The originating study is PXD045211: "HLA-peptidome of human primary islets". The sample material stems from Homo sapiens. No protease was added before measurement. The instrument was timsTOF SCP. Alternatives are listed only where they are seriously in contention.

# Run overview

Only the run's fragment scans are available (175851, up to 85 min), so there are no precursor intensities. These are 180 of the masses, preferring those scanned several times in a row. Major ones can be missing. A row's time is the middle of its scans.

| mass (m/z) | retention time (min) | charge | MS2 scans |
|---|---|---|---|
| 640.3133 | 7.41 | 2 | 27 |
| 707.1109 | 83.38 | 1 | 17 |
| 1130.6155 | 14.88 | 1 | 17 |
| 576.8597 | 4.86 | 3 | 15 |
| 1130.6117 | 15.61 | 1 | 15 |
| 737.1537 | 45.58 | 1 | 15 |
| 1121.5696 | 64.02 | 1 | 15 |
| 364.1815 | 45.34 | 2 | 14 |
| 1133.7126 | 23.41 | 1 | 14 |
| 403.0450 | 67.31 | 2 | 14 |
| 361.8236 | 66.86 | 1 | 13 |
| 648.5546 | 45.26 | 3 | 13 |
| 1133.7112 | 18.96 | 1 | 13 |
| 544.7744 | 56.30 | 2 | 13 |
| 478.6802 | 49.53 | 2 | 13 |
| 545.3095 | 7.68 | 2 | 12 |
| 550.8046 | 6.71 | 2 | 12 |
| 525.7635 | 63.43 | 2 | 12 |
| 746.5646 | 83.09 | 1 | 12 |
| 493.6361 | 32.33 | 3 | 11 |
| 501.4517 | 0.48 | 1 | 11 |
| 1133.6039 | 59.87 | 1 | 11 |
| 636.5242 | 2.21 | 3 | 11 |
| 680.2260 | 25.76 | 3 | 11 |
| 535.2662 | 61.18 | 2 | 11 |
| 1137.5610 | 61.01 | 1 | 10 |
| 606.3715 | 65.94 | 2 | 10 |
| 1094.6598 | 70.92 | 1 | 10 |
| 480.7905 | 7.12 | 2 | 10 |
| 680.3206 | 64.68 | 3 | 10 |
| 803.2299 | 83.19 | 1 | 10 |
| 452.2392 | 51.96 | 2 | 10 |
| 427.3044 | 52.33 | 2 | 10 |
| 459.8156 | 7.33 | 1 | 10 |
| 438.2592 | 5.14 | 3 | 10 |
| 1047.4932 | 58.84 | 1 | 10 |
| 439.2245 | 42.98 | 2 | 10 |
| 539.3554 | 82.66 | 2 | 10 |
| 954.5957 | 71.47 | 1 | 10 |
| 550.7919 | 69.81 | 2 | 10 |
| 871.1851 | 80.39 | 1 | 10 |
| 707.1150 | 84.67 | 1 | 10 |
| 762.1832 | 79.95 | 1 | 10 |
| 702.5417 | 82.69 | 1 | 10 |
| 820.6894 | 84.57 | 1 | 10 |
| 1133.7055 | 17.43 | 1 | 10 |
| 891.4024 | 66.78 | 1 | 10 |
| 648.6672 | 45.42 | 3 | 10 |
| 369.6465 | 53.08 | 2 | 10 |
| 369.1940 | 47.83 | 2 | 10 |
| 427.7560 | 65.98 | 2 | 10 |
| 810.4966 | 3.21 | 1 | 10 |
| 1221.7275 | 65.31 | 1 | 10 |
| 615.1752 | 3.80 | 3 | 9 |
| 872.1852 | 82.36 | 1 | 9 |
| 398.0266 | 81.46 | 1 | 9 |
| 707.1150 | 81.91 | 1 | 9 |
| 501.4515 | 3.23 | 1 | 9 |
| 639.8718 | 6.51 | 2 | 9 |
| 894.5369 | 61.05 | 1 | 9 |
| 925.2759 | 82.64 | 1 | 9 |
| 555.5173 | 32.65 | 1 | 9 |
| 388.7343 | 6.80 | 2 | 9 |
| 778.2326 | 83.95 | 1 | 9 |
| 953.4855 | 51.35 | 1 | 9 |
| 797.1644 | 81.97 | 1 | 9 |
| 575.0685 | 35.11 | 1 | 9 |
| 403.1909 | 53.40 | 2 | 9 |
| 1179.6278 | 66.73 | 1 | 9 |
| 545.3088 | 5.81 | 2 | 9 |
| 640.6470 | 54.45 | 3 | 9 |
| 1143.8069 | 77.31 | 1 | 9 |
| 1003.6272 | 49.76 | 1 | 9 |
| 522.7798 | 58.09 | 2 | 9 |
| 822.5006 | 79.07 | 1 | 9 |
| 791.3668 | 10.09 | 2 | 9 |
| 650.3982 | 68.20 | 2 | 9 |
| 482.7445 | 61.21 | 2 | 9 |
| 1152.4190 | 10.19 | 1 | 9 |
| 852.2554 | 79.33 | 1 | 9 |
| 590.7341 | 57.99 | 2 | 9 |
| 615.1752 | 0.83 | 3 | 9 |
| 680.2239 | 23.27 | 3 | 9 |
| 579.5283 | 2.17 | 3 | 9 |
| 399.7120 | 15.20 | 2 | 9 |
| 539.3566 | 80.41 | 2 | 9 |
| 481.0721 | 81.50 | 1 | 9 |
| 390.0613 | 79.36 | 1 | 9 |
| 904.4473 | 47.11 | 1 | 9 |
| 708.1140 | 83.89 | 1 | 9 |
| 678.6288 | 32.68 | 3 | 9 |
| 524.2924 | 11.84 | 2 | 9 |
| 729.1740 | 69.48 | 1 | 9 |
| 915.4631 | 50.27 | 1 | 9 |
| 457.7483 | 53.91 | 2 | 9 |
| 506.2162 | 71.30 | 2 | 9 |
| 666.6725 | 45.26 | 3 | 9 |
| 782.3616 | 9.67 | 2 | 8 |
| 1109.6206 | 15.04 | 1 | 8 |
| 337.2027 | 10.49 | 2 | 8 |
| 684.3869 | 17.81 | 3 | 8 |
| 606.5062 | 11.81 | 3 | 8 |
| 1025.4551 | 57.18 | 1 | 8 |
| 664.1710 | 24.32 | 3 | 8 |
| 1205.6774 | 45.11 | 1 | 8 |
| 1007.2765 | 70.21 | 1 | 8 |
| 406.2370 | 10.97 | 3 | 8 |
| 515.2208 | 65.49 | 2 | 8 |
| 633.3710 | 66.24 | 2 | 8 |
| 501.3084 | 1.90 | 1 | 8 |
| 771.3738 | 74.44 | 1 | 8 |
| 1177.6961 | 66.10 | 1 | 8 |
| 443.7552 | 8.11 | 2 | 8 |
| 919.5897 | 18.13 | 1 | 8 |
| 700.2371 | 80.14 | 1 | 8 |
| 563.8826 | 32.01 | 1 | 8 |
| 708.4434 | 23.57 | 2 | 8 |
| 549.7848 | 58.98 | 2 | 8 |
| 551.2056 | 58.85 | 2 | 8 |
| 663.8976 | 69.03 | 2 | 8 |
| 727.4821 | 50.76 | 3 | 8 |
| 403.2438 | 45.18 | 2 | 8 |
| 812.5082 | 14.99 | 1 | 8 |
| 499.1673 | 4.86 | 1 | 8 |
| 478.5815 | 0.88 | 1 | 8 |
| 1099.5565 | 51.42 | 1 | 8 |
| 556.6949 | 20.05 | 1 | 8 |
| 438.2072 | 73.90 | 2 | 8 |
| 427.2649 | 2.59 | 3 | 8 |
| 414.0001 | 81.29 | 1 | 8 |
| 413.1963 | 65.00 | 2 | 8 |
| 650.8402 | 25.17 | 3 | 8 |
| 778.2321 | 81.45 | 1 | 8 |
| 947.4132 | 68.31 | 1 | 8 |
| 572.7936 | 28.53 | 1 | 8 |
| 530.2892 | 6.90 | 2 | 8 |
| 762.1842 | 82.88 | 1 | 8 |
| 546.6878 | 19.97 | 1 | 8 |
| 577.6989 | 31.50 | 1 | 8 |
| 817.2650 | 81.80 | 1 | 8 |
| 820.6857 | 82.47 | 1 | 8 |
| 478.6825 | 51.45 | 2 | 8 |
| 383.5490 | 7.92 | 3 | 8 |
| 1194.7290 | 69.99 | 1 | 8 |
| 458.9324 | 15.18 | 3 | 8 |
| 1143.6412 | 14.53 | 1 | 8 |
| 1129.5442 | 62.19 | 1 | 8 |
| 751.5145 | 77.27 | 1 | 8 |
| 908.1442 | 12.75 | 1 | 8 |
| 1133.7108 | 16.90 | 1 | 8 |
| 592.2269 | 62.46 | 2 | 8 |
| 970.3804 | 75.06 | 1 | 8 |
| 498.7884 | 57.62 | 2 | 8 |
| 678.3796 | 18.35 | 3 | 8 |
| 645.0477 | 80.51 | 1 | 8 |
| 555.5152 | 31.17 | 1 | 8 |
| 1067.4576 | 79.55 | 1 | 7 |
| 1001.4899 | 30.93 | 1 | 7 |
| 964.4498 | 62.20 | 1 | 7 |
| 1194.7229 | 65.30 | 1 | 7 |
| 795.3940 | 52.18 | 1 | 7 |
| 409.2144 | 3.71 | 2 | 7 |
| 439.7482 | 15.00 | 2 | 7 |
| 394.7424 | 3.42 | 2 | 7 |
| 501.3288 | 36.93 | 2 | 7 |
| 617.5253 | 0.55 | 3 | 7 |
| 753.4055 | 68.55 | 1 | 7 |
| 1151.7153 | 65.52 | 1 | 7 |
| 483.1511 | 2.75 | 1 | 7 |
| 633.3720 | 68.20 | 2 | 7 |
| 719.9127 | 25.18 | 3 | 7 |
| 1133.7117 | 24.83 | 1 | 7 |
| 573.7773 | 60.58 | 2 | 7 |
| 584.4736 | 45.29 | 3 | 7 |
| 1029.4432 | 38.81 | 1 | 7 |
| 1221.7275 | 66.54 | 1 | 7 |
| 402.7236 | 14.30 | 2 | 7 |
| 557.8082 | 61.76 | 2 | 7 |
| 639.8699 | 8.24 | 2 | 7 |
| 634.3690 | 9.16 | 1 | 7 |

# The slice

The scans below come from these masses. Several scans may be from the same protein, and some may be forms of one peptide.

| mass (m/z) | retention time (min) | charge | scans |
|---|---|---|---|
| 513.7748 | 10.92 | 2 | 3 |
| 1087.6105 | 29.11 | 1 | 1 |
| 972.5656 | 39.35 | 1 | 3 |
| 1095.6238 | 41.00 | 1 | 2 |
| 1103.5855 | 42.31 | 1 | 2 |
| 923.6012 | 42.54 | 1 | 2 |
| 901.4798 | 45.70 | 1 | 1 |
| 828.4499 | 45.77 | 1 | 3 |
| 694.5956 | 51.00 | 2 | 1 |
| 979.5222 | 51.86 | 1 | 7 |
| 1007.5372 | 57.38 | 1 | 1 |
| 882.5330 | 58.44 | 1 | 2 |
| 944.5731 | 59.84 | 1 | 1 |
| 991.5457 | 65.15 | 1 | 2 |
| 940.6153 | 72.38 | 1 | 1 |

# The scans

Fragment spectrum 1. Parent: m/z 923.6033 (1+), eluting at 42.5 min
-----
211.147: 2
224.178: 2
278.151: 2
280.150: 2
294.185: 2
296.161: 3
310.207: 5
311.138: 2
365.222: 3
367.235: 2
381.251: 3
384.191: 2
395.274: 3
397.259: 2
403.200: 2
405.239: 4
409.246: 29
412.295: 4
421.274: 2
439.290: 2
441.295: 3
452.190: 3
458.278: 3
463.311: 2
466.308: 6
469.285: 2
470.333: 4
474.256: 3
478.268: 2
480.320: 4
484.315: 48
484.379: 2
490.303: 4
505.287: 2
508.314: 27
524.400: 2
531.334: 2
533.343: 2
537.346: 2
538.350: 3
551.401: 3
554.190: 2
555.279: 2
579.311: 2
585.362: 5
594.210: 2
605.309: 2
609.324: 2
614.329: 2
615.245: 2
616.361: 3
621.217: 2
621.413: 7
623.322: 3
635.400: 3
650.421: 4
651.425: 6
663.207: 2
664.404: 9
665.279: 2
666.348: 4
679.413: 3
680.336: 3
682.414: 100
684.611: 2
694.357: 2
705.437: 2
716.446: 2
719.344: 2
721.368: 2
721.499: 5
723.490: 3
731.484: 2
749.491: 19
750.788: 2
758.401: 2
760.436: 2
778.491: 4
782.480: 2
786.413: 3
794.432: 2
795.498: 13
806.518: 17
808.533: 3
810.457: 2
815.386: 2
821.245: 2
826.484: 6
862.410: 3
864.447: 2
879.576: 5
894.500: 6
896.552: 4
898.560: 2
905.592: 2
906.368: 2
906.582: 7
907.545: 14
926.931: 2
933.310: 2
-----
Annotation: 682.414: y7, 484.315: y5, 409.246: IPTP internal, 508.314: PTPIV internal, 749.491: b7, 806.518: b8, 795.498: y8, 664.404: y7-H2O, 906.582: p-NH3, 585.362: y6, 721.499: a7, 650.421: b6, 296.161: PTP internal, 905.592: p-H2O, 731.484: b7-H2O, 367.235: PIVG internal, 211.147: IP internal, 278.151: PTP-H2O internal, 537.346: b5
Call: KIPTPIVGV (prob. 0.99)
Protein: Poly(A) polymerase alpha (PAPOLA, P51003)

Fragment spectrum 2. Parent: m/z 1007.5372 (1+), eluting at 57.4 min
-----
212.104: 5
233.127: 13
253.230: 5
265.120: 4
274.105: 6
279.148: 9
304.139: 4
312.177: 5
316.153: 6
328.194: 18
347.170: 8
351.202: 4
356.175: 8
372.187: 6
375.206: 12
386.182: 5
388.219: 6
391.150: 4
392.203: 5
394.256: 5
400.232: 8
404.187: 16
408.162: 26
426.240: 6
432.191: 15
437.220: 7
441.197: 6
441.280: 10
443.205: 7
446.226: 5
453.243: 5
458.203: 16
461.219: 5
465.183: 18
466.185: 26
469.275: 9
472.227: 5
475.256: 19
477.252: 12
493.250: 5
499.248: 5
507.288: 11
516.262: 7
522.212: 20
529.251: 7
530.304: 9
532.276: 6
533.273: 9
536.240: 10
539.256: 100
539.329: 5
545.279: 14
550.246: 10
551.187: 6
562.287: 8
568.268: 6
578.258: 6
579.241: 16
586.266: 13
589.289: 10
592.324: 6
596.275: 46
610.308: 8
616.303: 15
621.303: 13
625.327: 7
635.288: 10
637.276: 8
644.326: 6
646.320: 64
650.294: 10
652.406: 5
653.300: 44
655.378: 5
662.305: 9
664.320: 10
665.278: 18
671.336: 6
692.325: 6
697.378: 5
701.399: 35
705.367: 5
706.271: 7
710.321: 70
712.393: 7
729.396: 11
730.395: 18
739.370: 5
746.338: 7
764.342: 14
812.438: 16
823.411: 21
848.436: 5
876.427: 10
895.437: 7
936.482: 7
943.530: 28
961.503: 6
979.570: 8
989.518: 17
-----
Annotation: 539.256: y4, 710.321: y7, 646.320: y7-CH4SO, 596.275: y5, 653.300: y6, 701.399: a8, 943.530: p-CH4SO, 408.162: PYM[Oxidation] internal, 823.411: y8, 475.256: y4-CH4SO, 465.183: GPYM[Oxidation] internal, 989.518: p-H2O, 812.438: b9-CH4SO, 729.396: b8, 441.280: a6, 876.427: b9, 469.275: b6, 279.148: y2, 936.482: y9, 532.276: y5-CH4SO, 394.256: b5-H2O, 212.104: GGP internal, 848.436: a9
Call: ALLGGGPYM[Oxidation]L (prob. 0.99)
Protein: Epithelial splicing regulatory protein 2 (ESRP2, Q9H6T0)

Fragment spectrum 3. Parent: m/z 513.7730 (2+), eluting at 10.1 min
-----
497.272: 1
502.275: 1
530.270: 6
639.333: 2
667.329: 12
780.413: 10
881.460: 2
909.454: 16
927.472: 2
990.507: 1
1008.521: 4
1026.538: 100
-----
Annotation: 1026.538: p, 909.454: b8, 667.329: b6, 780.413: b7, 530.270: b5, 639.333: a6, 881.460: a8, 502.275: a5, 497.272: y4
Call: RSSAQHLEV (prob. 0.99)
Protein: YY1-associated factor 2 (YAF2, Q8IY57)

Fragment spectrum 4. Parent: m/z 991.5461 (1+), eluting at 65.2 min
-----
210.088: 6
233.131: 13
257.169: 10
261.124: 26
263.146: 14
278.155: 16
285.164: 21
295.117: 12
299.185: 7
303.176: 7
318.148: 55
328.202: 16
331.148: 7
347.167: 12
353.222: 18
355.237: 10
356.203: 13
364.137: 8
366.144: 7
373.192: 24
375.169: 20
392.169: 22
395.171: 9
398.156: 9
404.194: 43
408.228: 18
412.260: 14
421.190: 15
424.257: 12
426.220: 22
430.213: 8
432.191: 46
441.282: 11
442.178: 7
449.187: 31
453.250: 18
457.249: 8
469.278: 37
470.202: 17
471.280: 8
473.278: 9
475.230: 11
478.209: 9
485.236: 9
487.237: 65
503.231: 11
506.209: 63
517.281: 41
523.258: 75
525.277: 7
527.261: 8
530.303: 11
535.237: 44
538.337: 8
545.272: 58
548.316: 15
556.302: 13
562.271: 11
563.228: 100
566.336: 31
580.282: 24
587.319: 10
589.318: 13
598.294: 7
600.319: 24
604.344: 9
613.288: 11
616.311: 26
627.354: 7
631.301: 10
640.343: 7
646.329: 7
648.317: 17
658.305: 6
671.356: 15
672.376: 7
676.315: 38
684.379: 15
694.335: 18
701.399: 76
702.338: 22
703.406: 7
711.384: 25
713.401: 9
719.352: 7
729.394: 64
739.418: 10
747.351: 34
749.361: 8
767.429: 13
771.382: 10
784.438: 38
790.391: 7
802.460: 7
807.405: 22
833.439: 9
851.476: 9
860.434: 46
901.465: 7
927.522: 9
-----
Compared with scan 2, this peptide measures about 15.99 Da lighter. Recurring here: scan 2's b6 and b8. Shifted by that mass: that scan's b9 to 860.434, y4 to 523.258, y5 to 580.282, y7 to 694.335, y8 to 807.405.
Annotation: 701.399: a8, 523.258: y4, 729.394: b8, 318.148: GPY internal, 860.434: b9, 469.278: b6, 566.336: b7, 449.187: GPYM internal, 711.384: b8-H2O, 580.282: y5, 426.220: y3, 807.405: y8, 392.169: PYM internal, 375.169: GGPY internal, 694.335: y7, 548.316: b7-H2O, 412.260: b5, 263.146: y2, 441.282: a6, 355.237: b4, 538.337: a7
Call: ALLGGGPYML (prob. 0.99)
Protein: Epithelial splicing regulatory protein 2 (ESRP2, Q9H6T0)

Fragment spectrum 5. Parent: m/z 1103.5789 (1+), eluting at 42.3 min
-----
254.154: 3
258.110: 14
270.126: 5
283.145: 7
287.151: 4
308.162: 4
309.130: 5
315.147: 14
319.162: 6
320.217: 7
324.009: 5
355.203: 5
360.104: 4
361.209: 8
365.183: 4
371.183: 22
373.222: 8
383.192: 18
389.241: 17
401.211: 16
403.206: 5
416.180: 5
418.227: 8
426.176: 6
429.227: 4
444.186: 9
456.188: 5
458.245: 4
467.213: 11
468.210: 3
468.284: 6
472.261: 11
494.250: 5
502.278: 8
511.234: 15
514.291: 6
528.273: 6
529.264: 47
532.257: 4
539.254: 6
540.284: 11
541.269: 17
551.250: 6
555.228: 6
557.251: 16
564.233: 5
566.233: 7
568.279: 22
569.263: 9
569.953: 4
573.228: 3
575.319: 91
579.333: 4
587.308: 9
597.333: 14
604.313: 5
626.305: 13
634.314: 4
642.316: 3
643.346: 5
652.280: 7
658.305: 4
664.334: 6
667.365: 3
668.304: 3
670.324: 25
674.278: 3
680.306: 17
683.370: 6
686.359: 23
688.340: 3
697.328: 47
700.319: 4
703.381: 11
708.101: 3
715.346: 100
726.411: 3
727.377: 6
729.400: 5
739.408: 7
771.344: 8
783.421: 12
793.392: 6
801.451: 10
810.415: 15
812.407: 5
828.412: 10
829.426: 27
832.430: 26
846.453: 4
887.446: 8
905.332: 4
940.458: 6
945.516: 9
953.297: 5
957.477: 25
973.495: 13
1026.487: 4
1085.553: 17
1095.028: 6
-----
Annotation: 715.346: b6, 575.319: y4, 697.328: b6-H2O, 529.264: b5, 832.430: y6, 957.477: b8, 686.359: y5-NH3, 383.192: b4-H2O, 1085.553: p-H2O, 389.241: y3, 401.211: b4, 810.415: b7-H2O, 315.147: QW internal, 258.110: EQ internal, 703.381: y5, 828.412: b7, 945.516: y7, 444.186: EQW internal, 426.176: EQW-H2O internal, 940.458: b8-NH3, 287.151: QW-CO internal
Call: GTLEQWIEK (prob. 0.99)
Protein: Interferon-induced, double-stranded RNA-activated protein kinase (EIF2AK2, P19525)

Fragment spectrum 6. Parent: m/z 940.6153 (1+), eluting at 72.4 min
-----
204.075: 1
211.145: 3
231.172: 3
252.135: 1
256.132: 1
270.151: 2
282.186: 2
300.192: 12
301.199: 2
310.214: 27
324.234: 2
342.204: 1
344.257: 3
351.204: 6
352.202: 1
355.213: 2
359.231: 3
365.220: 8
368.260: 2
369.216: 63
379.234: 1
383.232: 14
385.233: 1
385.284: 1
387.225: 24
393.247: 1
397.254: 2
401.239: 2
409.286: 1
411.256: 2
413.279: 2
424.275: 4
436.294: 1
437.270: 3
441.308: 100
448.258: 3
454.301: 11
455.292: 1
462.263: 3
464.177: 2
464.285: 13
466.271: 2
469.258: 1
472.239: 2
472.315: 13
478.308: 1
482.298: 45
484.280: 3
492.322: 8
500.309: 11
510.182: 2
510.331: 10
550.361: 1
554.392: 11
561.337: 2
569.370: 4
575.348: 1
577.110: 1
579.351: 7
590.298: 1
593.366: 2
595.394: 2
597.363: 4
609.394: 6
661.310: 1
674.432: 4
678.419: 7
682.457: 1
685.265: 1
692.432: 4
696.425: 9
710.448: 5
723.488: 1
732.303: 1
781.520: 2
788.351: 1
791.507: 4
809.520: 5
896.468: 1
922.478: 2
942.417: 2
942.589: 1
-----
Annotation: 441.308: y4, 369.216: b4-H2O, 482.298: b5-H2O, 310.214: LPV internal, 387.225: b4, 472.315: a5, 300.192: b3, 554.392: y5, 500.309: b5, 696.425: b7, 579.351: b6-H2O, 678.419: b7-H2O, 809.520: b8, 710.448: y7-H2O, 569.370: a6, 597.363: b6, 791.507: b8-H2O, 344.257: y3, 359.231: a4, 211.145: LP internal, 781.520: a8, 401.239: LSSL internal, 301.199: b3 iso1
Call: VLSSLPVLL (prob. 0.55); else SLVSIPLVI (prob. 0.30)
Different peptides fit this precursor.

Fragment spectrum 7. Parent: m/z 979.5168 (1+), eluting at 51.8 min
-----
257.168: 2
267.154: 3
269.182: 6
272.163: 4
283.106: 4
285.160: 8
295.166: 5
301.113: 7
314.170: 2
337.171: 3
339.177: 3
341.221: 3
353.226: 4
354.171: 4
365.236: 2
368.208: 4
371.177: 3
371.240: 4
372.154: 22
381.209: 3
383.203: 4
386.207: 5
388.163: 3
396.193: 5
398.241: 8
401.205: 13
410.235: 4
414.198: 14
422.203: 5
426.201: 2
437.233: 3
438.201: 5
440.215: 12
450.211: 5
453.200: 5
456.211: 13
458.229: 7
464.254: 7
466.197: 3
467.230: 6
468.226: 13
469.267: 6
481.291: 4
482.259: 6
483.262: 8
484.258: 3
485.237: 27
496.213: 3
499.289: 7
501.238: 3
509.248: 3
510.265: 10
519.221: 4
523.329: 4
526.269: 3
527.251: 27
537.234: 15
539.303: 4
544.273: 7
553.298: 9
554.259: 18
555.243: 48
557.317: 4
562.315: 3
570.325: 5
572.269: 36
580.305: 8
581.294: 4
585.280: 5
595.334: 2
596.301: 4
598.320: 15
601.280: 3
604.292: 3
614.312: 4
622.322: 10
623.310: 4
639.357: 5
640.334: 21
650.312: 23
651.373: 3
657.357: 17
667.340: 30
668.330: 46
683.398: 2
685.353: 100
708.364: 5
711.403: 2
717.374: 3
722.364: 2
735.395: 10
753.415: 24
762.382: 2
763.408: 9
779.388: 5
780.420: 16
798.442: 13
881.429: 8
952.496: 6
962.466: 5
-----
Annotation: 685.353: b7, 555.243: b6-NH3, 668.330: b7-NH3, 572.269: b6, 667.340: b7-H2O, 372.154: AEGN internal, 554.259: b6-H2O, 657.357: a7, 780.420: b8-H2O, 414.198: EGNL internal, 798.442: b8, 401.205: b4, 440.215: b5-H2O, 398.241: GNLL internal, 285.160: GNL internal, 301.113: EGN internal, 544.273: a6, 458.229: b5, 708.364: y6, 779.388: y7, 295.166: y2, 383.203: b4-H2O, 283.106: EGN-H2O internal, 272.163: b3, 341.221: NLL internal, 314.170: LAE internal, 762.382: y7-NH3
Call: SLAEGNLLY (prob. 0.99)
Protein: Vacuolar protein sorting-associated protein 37B (VPS37B, Q9H9H4)

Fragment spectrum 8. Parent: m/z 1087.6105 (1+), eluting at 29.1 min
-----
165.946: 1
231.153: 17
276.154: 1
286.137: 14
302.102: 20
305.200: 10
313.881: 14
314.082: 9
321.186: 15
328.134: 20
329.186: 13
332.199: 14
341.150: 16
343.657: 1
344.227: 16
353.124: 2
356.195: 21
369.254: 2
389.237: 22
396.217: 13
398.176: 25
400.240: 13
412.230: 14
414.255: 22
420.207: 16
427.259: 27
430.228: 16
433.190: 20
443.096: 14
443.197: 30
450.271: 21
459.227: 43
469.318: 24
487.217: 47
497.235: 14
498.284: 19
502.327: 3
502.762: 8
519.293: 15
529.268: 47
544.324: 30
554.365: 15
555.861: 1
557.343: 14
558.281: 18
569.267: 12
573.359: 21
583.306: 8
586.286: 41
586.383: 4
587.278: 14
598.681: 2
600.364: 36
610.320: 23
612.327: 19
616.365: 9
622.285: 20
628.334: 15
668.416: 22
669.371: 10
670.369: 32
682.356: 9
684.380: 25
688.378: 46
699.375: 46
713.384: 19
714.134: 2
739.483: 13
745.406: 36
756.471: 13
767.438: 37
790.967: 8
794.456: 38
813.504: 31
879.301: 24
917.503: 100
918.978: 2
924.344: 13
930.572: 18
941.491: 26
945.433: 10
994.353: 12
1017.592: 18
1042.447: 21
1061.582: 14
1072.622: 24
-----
Annotation: 917.503: y9, 699.375: b8, 688.378: y6, 586.286: b7, 794.456: b9-H2O, 745.406: y7, 670.369: y6-H2O, 427.259: ALLE internal, 941.491: b10, 389.237: y3, 573.359: y5, 558.281: a7, 497.235: b6-H2O, 329.186: VATG internal, 502.327: y4, 276.154: y2
Call: AVATGDALLEK (prob. 0.99)
Protein: Galectin-3-binding protein (LGALS3BP, Q08380)

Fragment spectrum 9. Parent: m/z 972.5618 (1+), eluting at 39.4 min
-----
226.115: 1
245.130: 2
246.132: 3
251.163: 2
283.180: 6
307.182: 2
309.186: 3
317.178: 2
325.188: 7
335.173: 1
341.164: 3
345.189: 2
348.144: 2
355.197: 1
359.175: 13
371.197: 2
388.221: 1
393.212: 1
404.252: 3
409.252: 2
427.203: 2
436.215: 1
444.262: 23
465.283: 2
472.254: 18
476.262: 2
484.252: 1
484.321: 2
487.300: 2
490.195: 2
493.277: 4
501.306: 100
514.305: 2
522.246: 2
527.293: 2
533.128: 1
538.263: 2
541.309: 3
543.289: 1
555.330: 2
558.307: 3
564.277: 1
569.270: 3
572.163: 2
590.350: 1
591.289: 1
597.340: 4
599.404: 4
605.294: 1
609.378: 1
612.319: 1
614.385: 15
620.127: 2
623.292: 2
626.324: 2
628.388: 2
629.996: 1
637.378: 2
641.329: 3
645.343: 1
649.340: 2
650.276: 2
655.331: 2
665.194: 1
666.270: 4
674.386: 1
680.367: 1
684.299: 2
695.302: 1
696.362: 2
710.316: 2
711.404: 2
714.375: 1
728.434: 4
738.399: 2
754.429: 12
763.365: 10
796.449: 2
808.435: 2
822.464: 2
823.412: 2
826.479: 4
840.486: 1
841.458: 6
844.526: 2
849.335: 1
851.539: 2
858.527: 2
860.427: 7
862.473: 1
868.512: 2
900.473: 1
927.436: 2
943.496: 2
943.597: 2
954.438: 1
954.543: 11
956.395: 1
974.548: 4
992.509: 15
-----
Annotation: 501.306: y5, 444.262: a4, 472.254: b4, 614.385: y6, 359.175: b3, 754.429: b7, 954.543: p-H2O, 325.188: PNI internal, 283.180: PGK internal, 841.458: b8, 728.434: y7, 404.252: y4, 245.130: b2, 711.404: y7-NH3, 626.324: b6
Call: FPNIPGKSL (prob. 0.99)
Protein: Sphingolipid delta(4)-desaturase DES1 (DEGS1, O15121)

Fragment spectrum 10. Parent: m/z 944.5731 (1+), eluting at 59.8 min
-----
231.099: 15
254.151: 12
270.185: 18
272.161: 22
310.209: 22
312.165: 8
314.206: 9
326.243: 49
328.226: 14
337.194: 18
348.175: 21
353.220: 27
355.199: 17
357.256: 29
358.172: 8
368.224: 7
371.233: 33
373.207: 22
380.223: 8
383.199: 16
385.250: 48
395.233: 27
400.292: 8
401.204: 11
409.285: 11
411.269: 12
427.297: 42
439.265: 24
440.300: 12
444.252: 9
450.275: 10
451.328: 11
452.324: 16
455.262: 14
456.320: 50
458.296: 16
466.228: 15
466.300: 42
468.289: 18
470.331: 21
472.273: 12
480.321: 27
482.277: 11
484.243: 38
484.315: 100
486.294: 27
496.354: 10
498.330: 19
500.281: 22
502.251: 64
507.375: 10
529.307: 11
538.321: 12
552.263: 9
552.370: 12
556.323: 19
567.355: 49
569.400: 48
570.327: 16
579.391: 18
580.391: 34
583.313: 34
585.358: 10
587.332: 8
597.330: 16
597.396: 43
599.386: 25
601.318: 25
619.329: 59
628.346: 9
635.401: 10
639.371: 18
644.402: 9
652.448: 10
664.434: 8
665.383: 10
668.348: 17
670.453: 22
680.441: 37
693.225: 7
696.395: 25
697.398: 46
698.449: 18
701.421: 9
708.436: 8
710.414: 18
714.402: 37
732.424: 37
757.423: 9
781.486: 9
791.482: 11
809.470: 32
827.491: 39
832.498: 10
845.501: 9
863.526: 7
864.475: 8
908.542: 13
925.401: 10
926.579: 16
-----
Annotation: 484.315: b5, 619.329: y6, 456.320: a5, 326.243: b3, 569.400: a6, 385.250: LLTG internal, 597.396: b6, 427.297: b4, 466.300: b5-H2O, 827.491: b8, 680.441: b7-H2O, 732.424: y7, 714.402: y7-H2O, 809.470: b8-H2O, 601.318: y6-H2O, 272.161: LTG internal, 500.281: y5-H2O, 670.453: a7, 373.207: TGLT internal, 310.209: LLT-H2O internal, 348.175: y3, 579.391: b6-H2O, 698.449: b7, 926.579: p-H2O, 328.226: LLT internal, 254.151: LTG-H2O internal, 409.285: b4-H2O, 401.204: GLTE internal, 845.501: y8
Call: VLLTGLTEV (prob. 0.99)
Protein: Sodium bicarbonate cotransporter 3 (SLC4A7, Q9Y6M7)

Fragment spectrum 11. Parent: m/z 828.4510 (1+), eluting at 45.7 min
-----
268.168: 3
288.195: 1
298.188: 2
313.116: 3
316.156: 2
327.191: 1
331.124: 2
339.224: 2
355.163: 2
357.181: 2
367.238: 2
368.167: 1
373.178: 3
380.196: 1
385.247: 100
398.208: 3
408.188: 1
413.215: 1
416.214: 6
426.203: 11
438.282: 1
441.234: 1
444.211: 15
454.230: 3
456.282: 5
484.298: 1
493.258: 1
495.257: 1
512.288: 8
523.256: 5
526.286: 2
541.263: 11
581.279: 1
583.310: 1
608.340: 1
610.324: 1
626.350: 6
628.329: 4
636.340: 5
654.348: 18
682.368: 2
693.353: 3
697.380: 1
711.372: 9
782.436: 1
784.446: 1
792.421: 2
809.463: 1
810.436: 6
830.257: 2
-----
Annotation: 385.247: y4, 654.348: b7, 444.211: b5, 541.263: b6, 426.203: b5-H2O, 711.372: b8, 810.436: p-H2O, 626.350: a7, 416.214: a5, 636.340: b7-H2O, 523.256: b6-H2O, 456.282: y5, 628.329: y7, 693.353: b8-H2O, 373.178: b4, 268.168: PIG internal, 367.238: y4-H2O, 316.156: b3, 357.181: LDGA internal, 355.163: b4-H2O, 288.195: y3, 610.324: y7-H2O
Call: SLDGAPIGV (prob. 0.99)
Protein: Band 4.1-like protein 2 (EPB41L2, O43491)

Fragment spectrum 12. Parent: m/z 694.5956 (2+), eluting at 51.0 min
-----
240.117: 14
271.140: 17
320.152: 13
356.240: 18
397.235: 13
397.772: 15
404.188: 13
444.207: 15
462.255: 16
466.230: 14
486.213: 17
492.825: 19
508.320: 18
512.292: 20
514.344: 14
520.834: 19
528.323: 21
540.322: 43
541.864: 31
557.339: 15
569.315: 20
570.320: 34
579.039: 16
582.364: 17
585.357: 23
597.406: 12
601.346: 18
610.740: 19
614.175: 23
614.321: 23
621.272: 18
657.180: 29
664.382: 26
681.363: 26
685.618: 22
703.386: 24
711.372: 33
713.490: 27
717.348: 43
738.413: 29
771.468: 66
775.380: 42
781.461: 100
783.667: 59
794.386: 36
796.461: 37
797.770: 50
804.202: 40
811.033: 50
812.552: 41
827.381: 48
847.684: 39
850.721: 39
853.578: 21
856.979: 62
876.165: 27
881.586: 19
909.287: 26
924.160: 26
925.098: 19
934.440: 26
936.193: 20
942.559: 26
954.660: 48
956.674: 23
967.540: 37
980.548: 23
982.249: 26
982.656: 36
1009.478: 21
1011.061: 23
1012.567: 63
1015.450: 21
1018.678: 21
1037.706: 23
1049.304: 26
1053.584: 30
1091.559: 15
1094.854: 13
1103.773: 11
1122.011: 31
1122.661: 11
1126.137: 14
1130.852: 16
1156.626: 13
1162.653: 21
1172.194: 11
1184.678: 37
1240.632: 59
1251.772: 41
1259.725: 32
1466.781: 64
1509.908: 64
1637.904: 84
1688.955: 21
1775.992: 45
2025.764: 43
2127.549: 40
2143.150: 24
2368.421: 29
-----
Annotation: nothing assigned
Call: unknown

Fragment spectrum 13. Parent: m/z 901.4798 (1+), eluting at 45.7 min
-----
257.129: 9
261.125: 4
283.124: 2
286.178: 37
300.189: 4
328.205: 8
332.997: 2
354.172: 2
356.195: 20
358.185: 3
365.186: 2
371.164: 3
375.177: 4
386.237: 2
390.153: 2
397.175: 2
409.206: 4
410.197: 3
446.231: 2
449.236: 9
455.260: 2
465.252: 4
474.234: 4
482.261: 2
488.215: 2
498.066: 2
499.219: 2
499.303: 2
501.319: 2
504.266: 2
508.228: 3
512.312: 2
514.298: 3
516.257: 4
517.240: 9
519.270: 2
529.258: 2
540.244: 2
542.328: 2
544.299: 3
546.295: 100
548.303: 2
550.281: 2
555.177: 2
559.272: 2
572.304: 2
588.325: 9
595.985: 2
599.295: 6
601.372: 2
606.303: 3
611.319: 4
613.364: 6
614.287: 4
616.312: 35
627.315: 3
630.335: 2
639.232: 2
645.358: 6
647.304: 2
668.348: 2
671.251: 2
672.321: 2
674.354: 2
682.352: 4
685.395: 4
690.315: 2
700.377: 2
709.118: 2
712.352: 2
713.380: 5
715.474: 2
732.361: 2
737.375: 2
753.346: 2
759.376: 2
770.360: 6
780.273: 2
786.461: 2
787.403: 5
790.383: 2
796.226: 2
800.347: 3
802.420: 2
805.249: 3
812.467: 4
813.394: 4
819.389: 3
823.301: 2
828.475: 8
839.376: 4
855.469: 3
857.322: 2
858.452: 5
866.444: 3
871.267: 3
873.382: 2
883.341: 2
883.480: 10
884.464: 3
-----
Annotation: 546.295: y5, 286.178: y3, 616.312: b6, 356.195: b4, 883.480: p-H2O, 449.236: y4, 588.325: a6, 257.129: b3, 328.205: a4, 599.295: b6-NH3, 770.360: b8, 645.358: y6, 713.380: b7, 261.125: PY internal, 884.464: p-NH3, 753.346: b8-NH3
Call: GQAVPYPGL (prob. 0.99)
Protein: Vacuolar protein sorting-associated protein 37B (VPS37B, Q9H9H4)

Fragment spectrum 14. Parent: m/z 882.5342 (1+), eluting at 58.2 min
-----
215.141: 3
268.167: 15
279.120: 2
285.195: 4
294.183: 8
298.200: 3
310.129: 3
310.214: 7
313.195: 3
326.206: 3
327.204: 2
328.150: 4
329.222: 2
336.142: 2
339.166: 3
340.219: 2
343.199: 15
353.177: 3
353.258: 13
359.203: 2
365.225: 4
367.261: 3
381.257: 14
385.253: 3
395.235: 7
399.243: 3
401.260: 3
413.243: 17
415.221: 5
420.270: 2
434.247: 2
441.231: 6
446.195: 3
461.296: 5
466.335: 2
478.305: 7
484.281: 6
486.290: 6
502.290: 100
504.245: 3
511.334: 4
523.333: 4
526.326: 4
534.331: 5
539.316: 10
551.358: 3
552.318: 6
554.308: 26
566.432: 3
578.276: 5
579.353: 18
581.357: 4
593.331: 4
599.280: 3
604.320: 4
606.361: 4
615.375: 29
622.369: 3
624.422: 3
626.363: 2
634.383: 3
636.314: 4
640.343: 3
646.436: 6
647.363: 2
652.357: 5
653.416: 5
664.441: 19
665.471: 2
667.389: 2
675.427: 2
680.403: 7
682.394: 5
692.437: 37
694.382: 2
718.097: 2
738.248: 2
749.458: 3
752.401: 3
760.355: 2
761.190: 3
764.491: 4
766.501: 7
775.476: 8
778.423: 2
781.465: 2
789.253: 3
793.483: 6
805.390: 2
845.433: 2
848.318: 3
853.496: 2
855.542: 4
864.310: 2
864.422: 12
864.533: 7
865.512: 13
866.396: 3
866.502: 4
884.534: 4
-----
Annotation: 502.290: y5, 692.437: b7, 615.375: y6, 664.441: a7, 579.353: b6, 413.243: PTLT internal, 268.167: b3, 865.512: p-NH3, 775.476: b8-H2O, 478.305: b5, 484.281: y5-H2O, 793.483: b8, 866.502: p-NH3 iso1, 551.358: a6
Call: GPLLPTLTA (prob. 0.99)
Protein: Epithelial splicing regulatory protein 2 (ESRP2, Q9H6T0)

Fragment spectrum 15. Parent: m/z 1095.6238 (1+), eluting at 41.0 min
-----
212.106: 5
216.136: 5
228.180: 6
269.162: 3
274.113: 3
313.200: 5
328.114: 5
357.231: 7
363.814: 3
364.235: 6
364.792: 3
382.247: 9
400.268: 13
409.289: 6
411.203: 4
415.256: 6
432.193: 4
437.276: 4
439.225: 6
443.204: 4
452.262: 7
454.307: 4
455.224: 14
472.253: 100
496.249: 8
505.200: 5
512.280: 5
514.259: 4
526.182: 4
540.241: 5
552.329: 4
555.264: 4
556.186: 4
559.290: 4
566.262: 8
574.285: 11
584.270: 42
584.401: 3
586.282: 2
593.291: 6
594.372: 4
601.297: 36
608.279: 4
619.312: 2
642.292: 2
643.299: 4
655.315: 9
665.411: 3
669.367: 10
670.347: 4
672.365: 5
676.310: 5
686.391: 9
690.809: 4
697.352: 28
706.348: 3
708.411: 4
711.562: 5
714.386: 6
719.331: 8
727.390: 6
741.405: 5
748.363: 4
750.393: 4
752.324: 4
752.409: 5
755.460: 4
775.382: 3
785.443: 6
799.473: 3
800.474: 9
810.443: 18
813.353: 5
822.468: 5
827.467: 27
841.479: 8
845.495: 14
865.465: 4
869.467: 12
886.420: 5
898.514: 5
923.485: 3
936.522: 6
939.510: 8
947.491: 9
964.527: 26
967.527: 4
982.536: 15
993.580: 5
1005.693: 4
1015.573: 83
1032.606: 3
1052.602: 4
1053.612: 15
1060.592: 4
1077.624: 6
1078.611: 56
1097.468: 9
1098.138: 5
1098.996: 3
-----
Annotation: 472.253: b4, 584.270: b5-NH3, 601.297: b5, 697.352: b6-NH3, 827.467: b7, 964.527: b8, 810.443: b7-NH3, 455.224: b4-NH3, 686.391: a6, 947.491: b8-NH3, 382.247: y3, 364.235: y3-H2O, 936.522: a8, 714.386: b6, 228.180: a2, 799.473: a7, 269.162: y2
Call: RVTDEILHL (prob. 0.99)
Protein: Poly(A) polymerase alpha (PAPOLA, P51003) (or a close relative)

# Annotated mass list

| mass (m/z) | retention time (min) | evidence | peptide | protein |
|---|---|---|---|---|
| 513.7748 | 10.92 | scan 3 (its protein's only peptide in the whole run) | RSSAQHLEV | YAF2 (rests on one peptide) |
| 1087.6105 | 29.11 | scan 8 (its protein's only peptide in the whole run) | AVATGDALLEK | LGALS3BP (rests on one peptide) |
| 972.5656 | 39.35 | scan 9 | FPNIPGKSL | DEGS1 |
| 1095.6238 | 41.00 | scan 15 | RVTDEILHL | PAPOLA (or a close relative) |
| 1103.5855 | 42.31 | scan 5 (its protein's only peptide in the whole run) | GTLEQWIEK | EIF2AK2 (rests on one peptide) |
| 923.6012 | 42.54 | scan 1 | KIPTPIVGV | PAPOLA |
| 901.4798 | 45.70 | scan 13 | GQAVPYPGL | VPS37B |
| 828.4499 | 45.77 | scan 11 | SLDGAPIGV | EPB41L2 |
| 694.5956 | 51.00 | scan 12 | unassigned | - |
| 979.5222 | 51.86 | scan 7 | SLAEGNLLY | VPS37B |
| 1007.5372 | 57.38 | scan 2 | ALLGGGPYM[Oxidation]L | ESRP2 |
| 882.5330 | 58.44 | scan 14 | GPLLPTLTA | ESRP2 |
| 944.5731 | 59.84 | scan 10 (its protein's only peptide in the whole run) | VLLTGLTEV | SLC4A7 (rests on one peptide) |
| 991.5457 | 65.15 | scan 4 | ALLGGGPYML | ESRP2 |
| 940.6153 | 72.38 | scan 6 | VLSSLPVLL (uncertain) | - |

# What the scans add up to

- Scans 1 and 15: 2 peptides of Poly(A) polymerase alpha (PAPOLA, P51003). These scans cover residues 205-213 and 641-649 of its 745 residues. 1 of the peptides could also come from a close relative.
- Scans 2, 4 and 14: 2 peptides of Epithelial splicing regulatory protein 2 (ESRP2, Q9H6T0). These scans cover residues 119-128 and 451-459 of its 727 residues.
- Scans 7 and 13: 2 peptides of Vacuolar protein sorting-associated protein 37B (VPS37B, Q9H9H4). These scans cover residues 54-62 and 230-238 of its 285 residues.